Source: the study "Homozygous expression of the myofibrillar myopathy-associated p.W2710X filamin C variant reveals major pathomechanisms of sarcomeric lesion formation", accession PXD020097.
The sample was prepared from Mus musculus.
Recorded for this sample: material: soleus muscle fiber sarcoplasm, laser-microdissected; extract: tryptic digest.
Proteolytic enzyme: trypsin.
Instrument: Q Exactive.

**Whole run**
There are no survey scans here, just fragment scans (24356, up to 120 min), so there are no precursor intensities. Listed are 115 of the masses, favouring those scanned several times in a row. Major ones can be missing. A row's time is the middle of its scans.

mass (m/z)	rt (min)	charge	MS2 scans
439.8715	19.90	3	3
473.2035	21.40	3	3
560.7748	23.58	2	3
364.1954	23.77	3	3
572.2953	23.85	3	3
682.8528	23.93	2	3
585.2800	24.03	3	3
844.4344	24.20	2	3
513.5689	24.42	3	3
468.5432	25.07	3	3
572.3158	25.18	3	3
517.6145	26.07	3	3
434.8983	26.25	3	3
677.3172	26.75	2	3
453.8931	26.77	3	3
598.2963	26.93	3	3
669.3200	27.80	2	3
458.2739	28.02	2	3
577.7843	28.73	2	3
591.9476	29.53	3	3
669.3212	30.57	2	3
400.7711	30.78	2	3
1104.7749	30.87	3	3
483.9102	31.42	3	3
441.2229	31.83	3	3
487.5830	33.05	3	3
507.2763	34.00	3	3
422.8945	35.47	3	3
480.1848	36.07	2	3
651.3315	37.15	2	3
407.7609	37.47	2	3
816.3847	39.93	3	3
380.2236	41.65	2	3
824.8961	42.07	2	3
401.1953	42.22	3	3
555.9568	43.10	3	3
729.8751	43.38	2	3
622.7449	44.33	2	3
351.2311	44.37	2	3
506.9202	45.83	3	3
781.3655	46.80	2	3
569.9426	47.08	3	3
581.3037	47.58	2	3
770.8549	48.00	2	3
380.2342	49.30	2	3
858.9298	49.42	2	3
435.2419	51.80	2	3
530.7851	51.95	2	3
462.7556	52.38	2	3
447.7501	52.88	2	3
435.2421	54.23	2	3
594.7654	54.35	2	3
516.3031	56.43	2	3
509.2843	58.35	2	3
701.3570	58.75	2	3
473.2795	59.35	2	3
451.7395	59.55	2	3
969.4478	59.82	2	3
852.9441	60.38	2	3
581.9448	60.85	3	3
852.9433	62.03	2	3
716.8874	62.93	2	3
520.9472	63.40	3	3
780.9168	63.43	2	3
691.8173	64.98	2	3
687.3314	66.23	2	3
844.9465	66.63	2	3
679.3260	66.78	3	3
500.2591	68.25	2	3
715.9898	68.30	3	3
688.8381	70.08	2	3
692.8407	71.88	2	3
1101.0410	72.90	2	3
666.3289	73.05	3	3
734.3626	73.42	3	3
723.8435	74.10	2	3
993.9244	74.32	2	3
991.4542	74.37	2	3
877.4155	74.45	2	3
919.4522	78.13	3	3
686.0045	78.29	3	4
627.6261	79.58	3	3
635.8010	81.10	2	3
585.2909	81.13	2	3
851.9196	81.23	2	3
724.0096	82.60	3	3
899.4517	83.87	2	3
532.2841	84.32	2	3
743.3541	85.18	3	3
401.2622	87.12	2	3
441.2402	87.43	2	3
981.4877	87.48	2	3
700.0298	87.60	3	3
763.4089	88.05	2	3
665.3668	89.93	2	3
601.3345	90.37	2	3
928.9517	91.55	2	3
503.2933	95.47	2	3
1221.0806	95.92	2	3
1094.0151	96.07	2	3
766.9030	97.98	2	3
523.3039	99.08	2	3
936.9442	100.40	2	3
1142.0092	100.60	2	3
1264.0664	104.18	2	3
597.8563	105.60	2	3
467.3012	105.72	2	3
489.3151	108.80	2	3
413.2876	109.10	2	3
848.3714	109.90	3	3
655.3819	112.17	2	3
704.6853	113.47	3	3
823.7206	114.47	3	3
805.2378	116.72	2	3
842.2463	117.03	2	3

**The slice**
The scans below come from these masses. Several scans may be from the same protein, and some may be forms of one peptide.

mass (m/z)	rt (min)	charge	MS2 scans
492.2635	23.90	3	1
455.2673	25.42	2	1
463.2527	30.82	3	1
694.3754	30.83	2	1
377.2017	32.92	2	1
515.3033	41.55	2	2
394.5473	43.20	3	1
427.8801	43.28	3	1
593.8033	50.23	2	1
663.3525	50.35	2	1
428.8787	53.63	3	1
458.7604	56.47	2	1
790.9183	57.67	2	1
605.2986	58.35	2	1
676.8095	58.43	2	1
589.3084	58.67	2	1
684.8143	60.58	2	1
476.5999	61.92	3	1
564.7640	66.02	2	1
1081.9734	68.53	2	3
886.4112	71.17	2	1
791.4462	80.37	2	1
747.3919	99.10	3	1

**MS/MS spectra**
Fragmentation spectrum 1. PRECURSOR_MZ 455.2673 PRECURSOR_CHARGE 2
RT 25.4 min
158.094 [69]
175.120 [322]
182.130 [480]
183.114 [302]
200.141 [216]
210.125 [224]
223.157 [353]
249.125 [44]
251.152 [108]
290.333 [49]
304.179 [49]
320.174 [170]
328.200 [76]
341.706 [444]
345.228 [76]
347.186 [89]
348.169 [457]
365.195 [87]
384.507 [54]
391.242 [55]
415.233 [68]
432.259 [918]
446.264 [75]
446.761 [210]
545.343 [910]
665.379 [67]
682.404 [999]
Fragment assignments: 175.12 is y1, 345.23 is y3, 432.26 is y4, 545.34 is y5, 682.40 is y6, 341.71 is y6++, 391.24 is y7++, 365.20 is b3, 158.09 is y1-NH3, 328.20 is y3-NH3, 415.23 is y4-NH3, 665.38 is y6-NH3, 210.13 is b2-H2O, 347.19 is b3-H2O, 348.17 is b3-NH3, 200.14 is a2, 446.26 is prec-H2O++, 446.76 is prec-NH3++, 223.16 is int(HI-CO), 251.15 is int(HI)
Likeliest peptide: QVHISGIR (very high)
From: Myomesin-1 (Myom1, Q62234)

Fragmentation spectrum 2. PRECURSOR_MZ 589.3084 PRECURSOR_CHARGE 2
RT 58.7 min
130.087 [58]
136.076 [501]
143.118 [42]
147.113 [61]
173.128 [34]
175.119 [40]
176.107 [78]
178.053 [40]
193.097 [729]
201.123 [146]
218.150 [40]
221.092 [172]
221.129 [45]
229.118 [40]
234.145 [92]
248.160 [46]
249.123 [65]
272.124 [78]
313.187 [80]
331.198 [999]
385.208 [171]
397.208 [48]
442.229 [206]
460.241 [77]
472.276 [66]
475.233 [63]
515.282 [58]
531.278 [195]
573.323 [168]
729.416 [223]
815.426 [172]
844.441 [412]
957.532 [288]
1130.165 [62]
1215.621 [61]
Fragment assignments: 147.11 is y1, 234.15 is y2, 331.20 is y3, 460.24 is y4, 573.32 is y5, 729.42 is y6, 844.44 is y7, 957.53 is y8, 221.09 is b2, 130.09 is y1-NH3, 313.19 is y3-H2O, 442.23 is y4-H2O, 193.10 is a2, 201.12 is int(LD-CO), 229.12 is int(LD), 272.12 is int(DK(fo)), 385.21 is int(LDK(fo)), 136.08 is immonium Y
Likeliest peptide: GYLDK(fo)LEPSK (high)
From: ATP synthase F(1) complex subunit alpha, mitochondrial (Atp5f1a, Q03265)

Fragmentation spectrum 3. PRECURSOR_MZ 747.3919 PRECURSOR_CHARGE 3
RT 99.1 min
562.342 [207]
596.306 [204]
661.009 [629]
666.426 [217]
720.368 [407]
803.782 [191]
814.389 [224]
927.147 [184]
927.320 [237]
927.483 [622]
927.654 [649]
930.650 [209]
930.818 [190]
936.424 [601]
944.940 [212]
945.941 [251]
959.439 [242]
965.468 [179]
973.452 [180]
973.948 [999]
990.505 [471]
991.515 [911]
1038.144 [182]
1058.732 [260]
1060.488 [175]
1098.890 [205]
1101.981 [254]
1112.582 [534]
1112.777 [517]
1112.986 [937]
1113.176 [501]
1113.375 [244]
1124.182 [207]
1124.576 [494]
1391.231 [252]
Fragment assignments: no assignments
Likeliest peptide: unknown

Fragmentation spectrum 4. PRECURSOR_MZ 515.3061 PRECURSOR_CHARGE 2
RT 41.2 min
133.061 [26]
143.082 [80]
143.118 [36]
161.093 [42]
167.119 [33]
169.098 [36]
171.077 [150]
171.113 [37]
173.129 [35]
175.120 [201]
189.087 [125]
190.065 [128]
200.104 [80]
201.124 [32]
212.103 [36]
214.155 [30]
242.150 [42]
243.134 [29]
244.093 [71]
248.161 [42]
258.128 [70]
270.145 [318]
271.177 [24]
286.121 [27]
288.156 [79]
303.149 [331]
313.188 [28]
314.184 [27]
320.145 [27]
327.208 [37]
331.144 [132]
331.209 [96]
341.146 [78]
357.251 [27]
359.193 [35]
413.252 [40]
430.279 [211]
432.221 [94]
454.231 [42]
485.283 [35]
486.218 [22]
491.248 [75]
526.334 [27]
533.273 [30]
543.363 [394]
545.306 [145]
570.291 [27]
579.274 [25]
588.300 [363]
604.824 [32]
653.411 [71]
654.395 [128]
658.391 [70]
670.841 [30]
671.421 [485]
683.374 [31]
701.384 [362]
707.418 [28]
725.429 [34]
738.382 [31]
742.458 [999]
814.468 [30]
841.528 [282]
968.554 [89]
Fragment assignments: 175.12 is y1, 331.21 is y2, 430.28 is y3, 543.36 is y4, 671.42 is y5, 742.46 is y6, 841.53 is y7, 189.09 is b2, 288.16 is b3, 359.19 is b4, 314.18 is y2-NH3, 413.25 is y3-NH3, 526.33 is y4-NH3, 654.40 is y5-NH3, 725.43 is y6-NH3, 171.08 is b2-H2O, 270.15 is b3-H2O, 161.09 is a2, 143.12 is int(VA-CO), 171.11 is int(VA), 173.13 is int(TV-CO), 200.10 is int(AQ), 201.12 is int(TV), 214.16 is int(QL-CO), 242.15 is int(QL), 313.19 is int(AQL)
Likeliest peptide: STVAQLVK(fo)R (high)
From: ATP synthase F(1) complex subunit alpha, mitochondrial (Atp5f1a, Q03265)

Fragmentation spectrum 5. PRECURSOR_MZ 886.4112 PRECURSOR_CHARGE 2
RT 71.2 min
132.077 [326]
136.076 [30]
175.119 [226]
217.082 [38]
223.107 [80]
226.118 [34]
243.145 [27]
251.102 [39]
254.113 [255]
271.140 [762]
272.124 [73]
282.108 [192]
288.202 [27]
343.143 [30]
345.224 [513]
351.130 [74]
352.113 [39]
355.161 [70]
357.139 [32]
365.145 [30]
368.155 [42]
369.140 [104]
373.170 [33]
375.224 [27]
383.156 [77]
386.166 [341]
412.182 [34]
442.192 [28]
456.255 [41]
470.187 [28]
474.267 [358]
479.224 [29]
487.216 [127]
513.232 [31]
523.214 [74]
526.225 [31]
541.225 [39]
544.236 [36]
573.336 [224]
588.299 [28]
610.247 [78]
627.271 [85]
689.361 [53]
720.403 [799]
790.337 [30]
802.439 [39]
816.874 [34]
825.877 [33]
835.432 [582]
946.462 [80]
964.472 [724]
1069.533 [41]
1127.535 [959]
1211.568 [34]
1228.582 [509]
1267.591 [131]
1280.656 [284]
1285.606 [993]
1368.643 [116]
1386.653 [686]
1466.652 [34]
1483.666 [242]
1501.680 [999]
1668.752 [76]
Fragment assignments: 175.12 is y1, 288.20 is y2, 345.22 is y3, 474.27 is y4, 573.34 is y5, 720.40 is y6, 835.43 is y7, 964.47 is y8, 1127.54 is y9, 1228.58 is y10, 1285.61 is y11, 1386.65 is y12, 1501.68 is y13, 271.14 is b2, 386.17 is b3, 487.22 is b4, 544.24 is b5, 456.26 is y4-H2O, 946.46 is y8-H2O, 1267.59 is y11-H2O, 1368.64 is y12-H2O, 1483.67 is y13-H2O, 254.11 is b2-NH3, 368.16 is b3-H2O, 369.14 is b3-NH3, 470.19 is b4-NH3, 526.23 is b5-H2O, 627.27 is b6-H2O, 790.34 is b7-H2O, 243.15 is a2, 217.08 is int(DT), 272.12 is int(K(fo)D), 355.16 is int(K(fo)DT-H2O), 373.17 is int(K(fo)DT), 136.08 is immonium Y
Likeliest peptide: NK(fo)DTGTYEDFVEGLR (high)
From: Myosin light chain 3 (Myl3, P09542)

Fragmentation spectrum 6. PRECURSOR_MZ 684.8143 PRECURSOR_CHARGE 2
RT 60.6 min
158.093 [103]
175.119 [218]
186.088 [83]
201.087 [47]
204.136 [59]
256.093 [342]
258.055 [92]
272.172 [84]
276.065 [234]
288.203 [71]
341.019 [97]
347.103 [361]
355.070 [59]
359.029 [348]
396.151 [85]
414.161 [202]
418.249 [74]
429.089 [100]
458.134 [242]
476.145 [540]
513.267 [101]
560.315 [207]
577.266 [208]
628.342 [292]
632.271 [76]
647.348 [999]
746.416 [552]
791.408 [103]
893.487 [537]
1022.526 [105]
Fragment assignments: 175.12 is y1, 288.20 is y2, 560.32 is y5, 647.35 is y6, 746.42 is y7, 893.49 is y8, 1022.53 is y9, 276.07 is b2, 347.10 is b3, 476.15 is b4, 158.09 is y1-NH3, 258.06 is b2-H2O, 458.13 is b4-H2O, 201.09 is int(AE)
Likeliest peptide: (fo)-SC(cam)AEFVSGSQLR (high)
From: ATP synthase peripheral stalk subunit d, mitochondrial (Atp5pd, Q9DCX2)

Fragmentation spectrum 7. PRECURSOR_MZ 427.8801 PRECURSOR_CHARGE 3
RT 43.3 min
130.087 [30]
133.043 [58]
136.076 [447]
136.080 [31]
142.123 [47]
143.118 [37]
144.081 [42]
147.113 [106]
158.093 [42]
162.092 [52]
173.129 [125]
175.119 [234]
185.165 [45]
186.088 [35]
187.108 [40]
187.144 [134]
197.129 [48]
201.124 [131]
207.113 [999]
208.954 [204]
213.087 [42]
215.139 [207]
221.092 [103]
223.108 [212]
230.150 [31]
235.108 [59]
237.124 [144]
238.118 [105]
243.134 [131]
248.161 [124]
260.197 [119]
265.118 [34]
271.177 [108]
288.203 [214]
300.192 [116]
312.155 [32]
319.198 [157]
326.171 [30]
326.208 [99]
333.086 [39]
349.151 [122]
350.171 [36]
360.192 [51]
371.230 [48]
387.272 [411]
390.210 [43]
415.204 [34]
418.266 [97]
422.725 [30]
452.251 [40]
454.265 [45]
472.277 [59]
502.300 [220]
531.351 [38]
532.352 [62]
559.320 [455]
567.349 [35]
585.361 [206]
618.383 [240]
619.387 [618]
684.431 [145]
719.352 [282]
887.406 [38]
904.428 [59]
Fragment assignments: 175.12 is y1, 288.20 is y2, 387.27 is y3, 502.30 is y4, 559.32 is y5, 719.35 is y6, 904.43 is y8, 215.14 is b2, 158.09 is y1-NH3, 271.18 is y2-NH3, 415.20 is y7-H2O++, 887.41 is y8-NH3, 197.13 is b2-H2O, 360.19 is b3-H2O, 187.14 is a2, 333.09 is int(C(cam)GD), 349.15 is int(YGQ), 133.04 is immonium C(cam), 136.08 is immonium Y
Likeliest peptide: ITYGQC(cam)GDVLR (very high)
From: Myosin light chain 3 (Myl3, P09542) (or a close relative)

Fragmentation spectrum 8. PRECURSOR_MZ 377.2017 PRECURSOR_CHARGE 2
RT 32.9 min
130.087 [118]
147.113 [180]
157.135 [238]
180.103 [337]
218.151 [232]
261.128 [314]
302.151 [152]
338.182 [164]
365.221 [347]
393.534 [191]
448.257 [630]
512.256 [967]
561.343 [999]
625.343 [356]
Fragment assignments: 147.11 is y1, 218.15 is y2, 365.22 is y3, 512.26 is y4, 625.34 is y5, 130.09 is y1-NH3, 448.26 is y4-CH4SO, 561.34 is y5-CH4SO, 261.13 is int(LM(ox))
Likeliest peptide: GALM(ox)FAK (very high)
From: Synaptopodin-2 (Synpo2, Q91YE8)

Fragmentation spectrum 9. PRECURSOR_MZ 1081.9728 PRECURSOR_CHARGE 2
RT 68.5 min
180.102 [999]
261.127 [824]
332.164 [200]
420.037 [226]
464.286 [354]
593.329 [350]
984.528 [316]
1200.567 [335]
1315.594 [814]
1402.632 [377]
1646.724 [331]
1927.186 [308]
Fragment assignments: 464.29 is y4, 593.33 is y5, 1200.57 is y10, 1315.59 is y11, 1402.63 is y12, 261.13 is b2, 332.16 is b3
Likeliest peptide: LM(ox)AGQEDSN(deam)GC(cam)INYEAFVK (high)
From: Myosin light chain 3 (Myl3, P09542)

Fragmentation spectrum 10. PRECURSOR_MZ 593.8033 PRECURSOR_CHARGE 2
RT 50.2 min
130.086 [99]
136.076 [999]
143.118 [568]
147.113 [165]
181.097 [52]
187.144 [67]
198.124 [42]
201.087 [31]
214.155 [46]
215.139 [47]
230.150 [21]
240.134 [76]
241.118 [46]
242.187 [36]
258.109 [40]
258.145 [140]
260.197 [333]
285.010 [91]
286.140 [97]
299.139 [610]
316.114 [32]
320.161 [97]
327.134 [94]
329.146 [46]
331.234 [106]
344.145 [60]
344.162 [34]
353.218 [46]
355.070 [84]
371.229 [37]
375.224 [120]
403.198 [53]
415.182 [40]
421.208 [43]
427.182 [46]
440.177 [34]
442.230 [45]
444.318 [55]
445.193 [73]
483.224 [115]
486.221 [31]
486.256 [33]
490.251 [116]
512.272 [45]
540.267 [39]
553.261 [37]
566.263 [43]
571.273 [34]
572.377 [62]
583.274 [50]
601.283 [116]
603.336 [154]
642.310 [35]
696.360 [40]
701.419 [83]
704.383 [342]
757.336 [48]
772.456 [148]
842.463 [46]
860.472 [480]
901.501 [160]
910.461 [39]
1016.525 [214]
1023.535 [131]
Fragment assignments: 147.11 is y1, 260.20 is y2, 375.22 is y3, 490.25 is y4, 603.34 is y5, 704.38 is y6, 860.47 is y7, 1023.54 is y8, 512.27 is y8++, 327.13 is b2, 483.22 is b3, 130.09 is y1-NH3, 242.19 is y2-H2O, 842.46 is y7-H2O, 566.26 is b4-H2O, 299.14 is a2, 187.14 is int(TI-CO), 215.14 is int(TI), 230.15 is int(K(fo)T-CO), 240.13 is int(K(fo)T-H2O), 258.15 is int(K(fo)T), 320.16 is int(YK(fo)), 344.15 is int(IDD), 353.22 is int(K(fo)TI-H2O), 371.23 is int(K(fo)TI), 403.20 is int(YK(fo)T-H2O), 421.21 is int(YK(fo)T), 445.19 is int(TIDD), 486.26 is int(K(fo)TID), 136.08 is immonium Y
Likeliest peptide: YYK(fo)TIDDLK (high)
From: Keratin, type I cytoskeletal 10 (KRT10, P13645, Homo sapiens) (or a close relative), a common contaminant

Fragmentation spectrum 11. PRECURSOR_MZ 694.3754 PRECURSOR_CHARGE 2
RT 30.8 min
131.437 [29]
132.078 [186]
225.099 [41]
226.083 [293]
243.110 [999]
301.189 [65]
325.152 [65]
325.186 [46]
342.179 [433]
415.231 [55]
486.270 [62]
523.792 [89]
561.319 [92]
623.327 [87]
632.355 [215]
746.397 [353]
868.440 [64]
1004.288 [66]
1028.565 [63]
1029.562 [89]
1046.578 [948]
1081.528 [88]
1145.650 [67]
Fragment assignments: 301.19 is y3, 415.23 is y4, 486.27 is y5, 623.33 is y6, 1046.58 is y10, 523.79 is y10++, 1145.65 is y11, 243.11 is b2, 342.18 is b3, 1029.56 is y10-NH3, 225.10 is b2-H2O, 226.08 is b2-NH3, 325.15 is b3-NH3, 325.19 is int(QVP), 561.32 is int(PINVH), 632.36 is int(PINVHA)
Likeliest peptide: NQVPINVHANPGK (very high)
From: Myomesin-1 (Myom1, Q62234)

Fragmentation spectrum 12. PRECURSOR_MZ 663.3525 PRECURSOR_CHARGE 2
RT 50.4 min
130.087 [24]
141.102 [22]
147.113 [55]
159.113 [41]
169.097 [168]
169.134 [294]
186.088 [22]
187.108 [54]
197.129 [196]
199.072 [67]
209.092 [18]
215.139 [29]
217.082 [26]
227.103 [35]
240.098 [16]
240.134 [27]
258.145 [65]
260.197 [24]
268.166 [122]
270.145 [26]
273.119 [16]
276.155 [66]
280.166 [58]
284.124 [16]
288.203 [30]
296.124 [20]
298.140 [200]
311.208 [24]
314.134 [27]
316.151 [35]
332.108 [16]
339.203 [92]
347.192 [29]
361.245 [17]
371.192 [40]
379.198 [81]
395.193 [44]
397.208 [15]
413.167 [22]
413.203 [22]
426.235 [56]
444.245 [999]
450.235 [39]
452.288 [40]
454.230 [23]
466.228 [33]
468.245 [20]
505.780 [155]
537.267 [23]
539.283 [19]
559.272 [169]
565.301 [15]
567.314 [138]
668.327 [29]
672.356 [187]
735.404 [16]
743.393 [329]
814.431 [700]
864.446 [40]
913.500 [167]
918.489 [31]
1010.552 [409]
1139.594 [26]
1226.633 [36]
Fragment assignments: 147.11 is y1, 276.16 is y2, 347.19 is y3, 444.25 is y4, 559.27 is y5, 672.36 is y6, 743.39 is y7, 814.43 is y8, 913.50 is y9, 1010.55 is y10, 505.78 is y10++, 1139.59 is y11, 1226.63 is y12, 187.11 is b2, 316.15 is b3, 413.20 is b4, 130.09 is y1-NH3, 258.15 is y2-H2O, 426.24 is y4-H2O, 169.10 is b2-H2O, 298.14 is b3-H2O, 395.19 is b4-H2O, 565.30 is b6-H2O, 864.45 is b9-H2O, 159.11 is a2, 169.13 is int(PV-CO), 197.13 is int(PV), 199.07 is int(SE-H2O), 209.09 is int(EP-H2O), 217.08 is int(SE), 227.10 is int(EP), 268.17 is int(PVA), 284.12 is int(DPA), 296.12 is int(SEP-H2O), 314.13 is int(SEP), 339.20 is int(PVAA), 371.19 is int(AALD), 397.21 is int(EPVA), 413.17 is int(DPAE), 452.29 is int(PVAAL), 567.31 is int(PVAALD)
Likeliest peptide: VSEPVAALDPAEK (very high)
From: Myomesin-1 (Myom1, Q62234)

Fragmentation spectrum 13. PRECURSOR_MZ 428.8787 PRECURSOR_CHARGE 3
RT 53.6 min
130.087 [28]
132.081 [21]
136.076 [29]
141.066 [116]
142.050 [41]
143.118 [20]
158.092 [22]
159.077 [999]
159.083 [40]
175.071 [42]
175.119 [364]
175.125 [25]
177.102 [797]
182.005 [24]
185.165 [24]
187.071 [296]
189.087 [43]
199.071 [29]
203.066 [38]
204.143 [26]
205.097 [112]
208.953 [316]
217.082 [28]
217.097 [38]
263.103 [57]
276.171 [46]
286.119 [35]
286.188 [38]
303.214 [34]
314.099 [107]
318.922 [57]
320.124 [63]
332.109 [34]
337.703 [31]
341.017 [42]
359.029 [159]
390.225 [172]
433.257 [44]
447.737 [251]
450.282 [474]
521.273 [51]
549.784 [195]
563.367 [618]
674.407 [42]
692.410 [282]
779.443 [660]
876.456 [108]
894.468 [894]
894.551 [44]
Fragment assignments: 175.12 is y1, 303.21 is y2, 450.28 is y3, 563.37 is y4, 692.41 is y5, 779.44 is y6, 390.23 is y6++, 894.47 is y7, 447.74 is y7++, 521.27 is y8++, 549.78 is y9++, 187.07 is b2, 158.09 is y1-NH3, 286.19 is y2-NH3, 433.26 is y3-NH3, 337.70 is y5-H2O++, 876.46 is y7-H2O, 159.08 is a2, 175.07 is int(DS-CO), 177.10 is int(GF-CO), 189.09 is int(SE-CO), 199.07 is int(SE-H2O), 203.07 is int(DS), 205.10 is int(GF), 217.08 is int(SE), 263.10 is int(FD), 276.17 is int(FK), 314.10 is int(DSE-H2O), 320.12 is int(GFD), 332.11 is int(DSE)
Likeliest peptide: DAGFDSEIFKR (very high)
From: Myomesin-3 (Myom3, A2ABU4)

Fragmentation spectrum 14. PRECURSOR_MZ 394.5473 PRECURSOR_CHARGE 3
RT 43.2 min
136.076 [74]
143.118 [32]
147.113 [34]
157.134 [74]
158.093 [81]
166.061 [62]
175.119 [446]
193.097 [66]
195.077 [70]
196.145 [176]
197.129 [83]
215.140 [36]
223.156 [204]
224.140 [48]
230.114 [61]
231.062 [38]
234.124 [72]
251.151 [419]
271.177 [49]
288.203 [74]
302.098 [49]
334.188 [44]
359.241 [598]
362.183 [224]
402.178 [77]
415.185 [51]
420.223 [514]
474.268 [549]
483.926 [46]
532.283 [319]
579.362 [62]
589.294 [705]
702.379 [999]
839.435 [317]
Fragment assignments: no assignments
Likeliest peptide: unidentified

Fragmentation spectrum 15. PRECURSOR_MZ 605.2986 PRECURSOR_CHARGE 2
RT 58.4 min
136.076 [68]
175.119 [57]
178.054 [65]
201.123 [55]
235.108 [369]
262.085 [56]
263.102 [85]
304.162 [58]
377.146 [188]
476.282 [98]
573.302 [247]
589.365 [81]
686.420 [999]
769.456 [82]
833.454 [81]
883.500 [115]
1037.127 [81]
Fragment assignments: 175.12 is y1, 476.28 is y4, 589.37 is y5, 686.42 is y6, 833.45 is y7, 263.10 is b2, 377.15 is b3, 769.46 is y7-CH4SO, 883.50 is y8-CH4SO, 235.11 is a2, 573.30 is prec-CH4SO++, 201.12 is int(IS), 262.09 is int(NM(ox))
Likeliest peptide: DFNM(ox)PLTISR (very high)
From: LIM domain-binding protein 3 (Ldb3, Q9JKS4)

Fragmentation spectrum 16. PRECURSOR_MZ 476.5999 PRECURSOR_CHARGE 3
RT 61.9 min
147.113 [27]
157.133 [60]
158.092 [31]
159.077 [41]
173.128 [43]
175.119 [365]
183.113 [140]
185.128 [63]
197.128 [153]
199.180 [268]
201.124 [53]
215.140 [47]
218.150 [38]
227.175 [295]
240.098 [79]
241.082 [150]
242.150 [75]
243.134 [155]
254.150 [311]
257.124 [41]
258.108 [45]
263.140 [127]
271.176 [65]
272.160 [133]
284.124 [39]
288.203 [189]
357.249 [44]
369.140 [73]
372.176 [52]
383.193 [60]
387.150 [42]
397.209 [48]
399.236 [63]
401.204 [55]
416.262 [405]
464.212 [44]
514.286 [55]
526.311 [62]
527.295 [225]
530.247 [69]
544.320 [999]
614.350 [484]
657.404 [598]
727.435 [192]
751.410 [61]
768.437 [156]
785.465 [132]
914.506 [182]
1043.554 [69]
Fragment assignments: 175.12 is y1, 288.20 is y2, 416.26 is y3, 544.32 is y4, 657.40 is y5, 785.47 is y6, 914.51 is y7, 1043.55 is y8, 201.12 is b2, 272.16 is b3, 514.29 is b5, 158.09 is y1-NH3, 271.18 is y2-NH3, 399.24 is y3-NH3, 526.31 is y4-H2O, 527.30 is y4-NH3, 768.44 is y6-NH3, 183.11 is b2-H2O, 254.15 is b3-H2O, 173.13 is a2, 157.13 is int(AL-CO), 159.08 is int(SA), 185.13 is int(AL), 215.14 is int(LE-CO), 240.10 is int(EQ-H2O), 242.15 is int(QL), 243.13 is int(LE), 257.12 is int(QQ), 258.11 is int(EQ), 369.14 is int(EEQ-H2O), 372.18 is int(LEE), 387.15 is int(EEQ), 401.20 is int(SALE)
Likeliest peptide: ISALEEQLQQIR (very high)
From: Keratin, type I cytoskeletal 10 (KRT10, P13645, Homo sapiens) (or a close relative), a common contaminant

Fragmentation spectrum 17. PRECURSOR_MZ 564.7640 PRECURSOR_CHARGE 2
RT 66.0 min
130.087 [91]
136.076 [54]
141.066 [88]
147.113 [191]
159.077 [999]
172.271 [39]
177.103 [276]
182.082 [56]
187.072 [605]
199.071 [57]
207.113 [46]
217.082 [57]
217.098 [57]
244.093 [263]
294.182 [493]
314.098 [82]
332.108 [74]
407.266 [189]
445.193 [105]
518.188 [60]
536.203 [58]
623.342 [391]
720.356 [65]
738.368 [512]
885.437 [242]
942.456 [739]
Relative to scan 13, the neutral mass is about 156.10 Da lighter. Shared peaks include scan 13's b2. Shifted by that mass: scan 13's y2 to 147.11 (y1 here), y3 to 294.18 (y2 here), y4 to 407.27 (y3 here), y6 to 623.34 (y5 here), y7 to 738.37 (y6 here).
Fragment assignments: 147.11 is y1, 294.18 is y2, 407.27 is y3, 623.34 is y5, 738.37 is y6, 885.44 is y7, 942.46 is y8, 187.07 is b2, 244.09 is b3, 130.09 is y1-NH3, 720.36 is y6-H2O, 159.08 is a2, 199.07 is int(SE-H2O), 217.08 is int(SE), 314.10 is int(DSE-H2O), 332.11 is int(DSE), 445.19 is int(DSEI)
Likeliest peptide: DAGFDSEIFK (very high)
From: Myomesin-3 (Myom3, A2ABU4)

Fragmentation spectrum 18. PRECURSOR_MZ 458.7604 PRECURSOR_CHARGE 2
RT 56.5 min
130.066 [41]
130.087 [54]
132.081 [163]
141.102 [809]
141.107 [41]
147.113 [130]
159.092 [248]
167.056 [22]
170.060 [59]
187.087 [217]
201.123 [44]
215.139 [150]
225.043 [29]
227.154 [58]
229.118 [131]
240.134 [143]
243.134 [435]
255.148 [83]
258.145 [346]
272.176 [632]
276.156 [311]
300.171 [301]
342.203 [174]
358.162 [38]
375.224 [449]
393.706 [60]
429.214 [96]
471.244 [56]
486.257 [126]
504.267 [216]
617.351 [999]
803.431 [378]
Fragment assignments: 147.11 is y1, 276.16 is y2, 375.22 is y3, 504.27 is y4, 617.35 is y5, 803.43 is y6, 300.17 is b2, 130.09 is y1-NH3, 258.15 is y2-H2O, 486.26 is y4-H2O, 393.71 is y6-NH3++, 272.18 is a2, 201.12 is int(EV-CO), 215.14 is int(LE-CO), 229.12 is int(EV), 243.13 is int(LE), 342.20 is int(LEV), 358.16 is int(EVE), 429.21 is int(WLE), 471.24 is int(LEVE), 159.09 is immonium W
Likeliest peptide: LWLEVEK (very high)
From: Myomesin-3 (Myom3, A2ABU4)

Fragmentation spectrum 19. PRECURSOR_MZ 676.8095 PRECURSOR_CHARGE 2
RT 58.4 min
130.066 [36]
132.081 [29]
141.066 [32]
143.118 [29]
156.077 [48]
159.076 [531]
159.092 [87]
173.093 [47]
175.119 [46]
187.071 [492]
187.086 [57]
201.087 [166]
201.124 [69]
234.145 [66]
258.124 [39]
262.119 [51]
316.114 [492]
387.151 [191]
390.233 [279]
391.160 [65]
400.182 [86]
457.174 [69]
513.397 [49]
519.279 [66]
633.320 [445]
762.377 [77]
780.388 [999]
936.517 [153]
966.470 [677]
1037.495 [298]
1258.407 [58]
Fragment assignments: 234.15 is y2, 390.23 is y3, 519.28 is y4, 633.32 is y5, 780.39 is y6, 966.47 is y7, 187.07 is b2, 316.11 is b3, 387.15 is b4, 762.38 is y6-H2O, 159.08 is a2, 173.09 is int(AE-CO), 201.09 is int(AE), 258.12 is int(AW), 262.12 is int(FN), 391.16 is int(FNE), 400.18 is int(NEK(fo)), 159.09 is immonium W
Likeliest peptide: DAEAWFNEK(fo)SK (high)
From: Keratin, type I cytoskeletal 10 (KRT10, P13645, Homo sapiens) (or a close relative), a common contaminant

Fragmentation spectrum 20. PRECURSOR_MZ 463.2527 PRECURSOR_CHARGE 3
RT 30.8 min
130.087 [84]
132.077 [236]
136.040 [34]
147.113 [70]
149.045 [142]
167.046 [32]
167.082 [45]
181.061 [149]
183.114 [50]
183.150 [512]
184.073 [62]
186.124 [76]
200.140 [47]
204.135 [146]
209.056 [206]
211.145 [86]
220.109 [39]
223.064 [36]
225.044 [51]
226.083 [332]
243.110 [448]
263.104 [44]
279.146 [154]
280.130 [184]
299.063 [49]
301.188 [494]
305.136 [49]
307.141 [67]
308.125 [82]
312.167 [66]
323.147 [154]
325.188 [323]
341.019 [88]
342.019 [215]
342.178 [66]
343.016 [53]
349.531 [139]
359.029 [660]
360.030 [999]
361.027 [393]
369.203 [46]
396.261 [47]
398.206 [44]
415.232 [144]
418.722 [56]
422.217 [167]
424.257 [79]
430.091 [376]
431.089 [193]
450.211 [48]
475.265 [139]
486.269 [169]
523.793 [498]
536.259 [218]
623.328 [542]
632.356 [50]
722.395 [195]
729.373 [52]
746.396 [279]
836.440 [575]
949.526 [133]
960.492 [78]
The same neutral mass as scan 11, at another charge and at about the same time. The peaks in common include scan 11's b2, b3, y3, y4, y5, y6 and y10++.
Fragment assignments: 147.11 is y1, 204.14 is y2, 301.19 is y3, 415.23 is y4, 486.27 is y5, 623.33 is y6, 312.17 is y6++, 722.40 is y7, 836.44 is y8, 418.72 is y8++, 949.53 is y9, 475.27 is y9++, 523.79 is y10++, 349.53 is y10+++, 243.11 is b2, 342.18 is b3, 130.09 is y1-NH3, 186.12 is y2-H2O, 398.21 is y4-NH3, 226.08 is b2-NH3, 323.15 is int(HAN), 325.19 is int(QVP), 422.22 is int(NVHA), 424.26 is int(VPIN), 632.36 is int(PINVHA)
Likeliest peptide: NQVPINVHANPGK (very high)
From: Myomesin-1 (Myom1, Q62234)

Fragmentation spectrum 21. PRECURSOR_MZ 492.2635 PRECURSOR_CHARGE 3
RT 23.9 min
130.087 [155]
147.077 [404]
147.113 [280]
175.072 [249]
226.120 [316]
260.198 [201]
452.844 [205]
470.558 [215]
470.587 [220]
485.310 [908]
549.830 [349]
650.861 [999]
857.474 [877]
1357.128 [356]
Fragment assignments: 147.11 is y1, 260.20 is y2, 485.31 is y4, 857.47 is y7, 549.83 is y9++, 650.86 is y11++, 175.07 is b2, 130.09 is y1-NH3, 147.08 is a2, 226.12 is int(PQ)
Likeliest peptide: SSSDLKDKEPQLK (very high)
From: Triadin (Trdn, E9Q9K5)

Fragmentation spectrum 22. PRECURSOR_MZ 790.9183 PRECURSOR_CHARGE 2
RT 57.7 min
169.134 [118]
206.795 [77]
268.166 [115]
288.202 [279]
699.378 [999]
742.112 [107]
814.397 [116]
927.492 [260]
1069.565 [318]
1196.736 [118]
Fragment assignments: 699.38 is y6, 814.40 is y7, 927.49 is y8, 1069.57 is y10, 268.17 is int(PVA)
Likeliest peptide: VSEPVAALDPAEK(fo)AR (very low)
From: Myomesin-1 (Myom1, Q62234), if the peptide is right

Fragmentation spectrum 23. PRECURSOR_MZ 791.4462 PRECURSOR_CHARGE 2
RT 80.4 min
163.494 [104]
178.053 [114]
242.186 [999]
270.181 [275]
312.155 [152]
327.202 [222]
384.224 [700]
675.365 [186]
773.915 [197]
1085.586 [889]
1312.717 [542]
Fragment assignments: 675.37 is y6, 1085.59 is y10, 1312.72 is y13, 270.18 is b2, 327.20 is b3, 384.22 is b4, 242.19 is a2, 312.16 is int(PDV)
Likeliest peptide: (cam)-VLGGLPDVVTIQEGK (low)
From: Myomesin-1 (Myom1, Q62234), if the peptide is right

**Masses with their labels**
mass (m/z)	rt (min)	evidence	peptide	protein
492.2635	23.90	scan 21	SSSDLKDKEPQLK	Trdn
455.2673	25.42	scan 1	QVHISGIR	Myom1
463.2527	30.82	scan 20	NQVPINVHANPGK	Myom1
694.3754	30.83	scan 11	NQVPINVHANPGK	Myom1
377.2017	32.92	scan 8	GALM(ox)FAK	Synpo2
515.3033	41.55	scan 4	STVAQLVK(fo)R	Atp5f1a
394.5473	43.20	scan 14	unassigned	-
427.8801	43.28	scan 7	ITYGQC(cam)GDVLR	Myl3 (or a close relative)
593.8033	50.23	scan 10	YYK(fo)TIDDLK	KRT10 of Homo sapiens (or a close relative), a contaminant
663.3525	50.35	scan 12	VSEPVAALDPAEK	Myom1
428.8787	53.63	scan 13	DAGFDSEIFKR	Myom3
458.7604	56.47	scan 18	LWLEVEK	Myom3
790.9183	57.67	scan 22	VSEPVAALDPAEK(fo)AR (only a guess)	Myom1, if the peptide is right
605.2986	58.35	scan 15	DFNM(ox)PLTISR	Ldb3
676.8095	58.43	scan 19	DAEAWFNEK(fo)SK	KRT10 of Homo sapiens (or a close relative), a contaminant
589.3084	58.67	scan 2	GYLDK(fo)LEPSK	Atp5f1a
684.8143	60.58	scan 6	(fo)-SC(cam)AEFVSGSQLR	Atp5pd
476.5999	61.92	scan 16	ISALEEQLQQIR	KRT10 of Homo sapiens (or a close relative), a contaminant
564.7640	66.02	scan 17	DAGFDSEIFK	Myom3
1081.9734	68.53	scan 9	LM(ox)AGQEDSN(deam)GC(cam)INYEAFVK	Myl3
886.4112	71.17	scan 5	NK(fo)DTGTYEDFVEGLR	Myl3
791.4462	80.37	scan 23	(cam)-VLGGLPDVVTIQEGK (only a guess)	Myom1, if the peptide is right
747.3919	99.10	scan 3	unassigned	-

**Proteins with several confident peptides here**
- Scans 1, 11, 12 and 20: 3 peptides of Myomesin-1 (Myom1, Q62234). These scans cover residues 156-163, 294-306 and 578-590 of its 1667 residues. Scans 22 and 23 may belong here too.
- Scans 2 and 4: 2 peptides of ATP synthase F(1) complex subunit alpha, mitochondrial (Atp5f1a, Q03265). These scans cover residues 254-262 and 494-503 of its 553 residues.
- Scans 5, 7 and 9: 3 peptides of Myosin light chain 3 (Myl3, P09542). These scans cover residues 80-90, 133-147 and 181-199 of its 204 residues. 1 of the peptides could also come from a close relative.
- Scans 10, 16 and 19: 3 peptides of Keratin, type I cytoskeletal 10 (KRT10, P13645, Homo sapiens), a common contaminant. These scans cover residues 199-207, 335-345 and 411-422 of its 584 residues.
- Scans 13, 17 and 18: 3 peptides of Myomesin-3 (Myom3, A2ABU4). These scans cover residues 254-264 and 1026-1032 of its 1439 residues.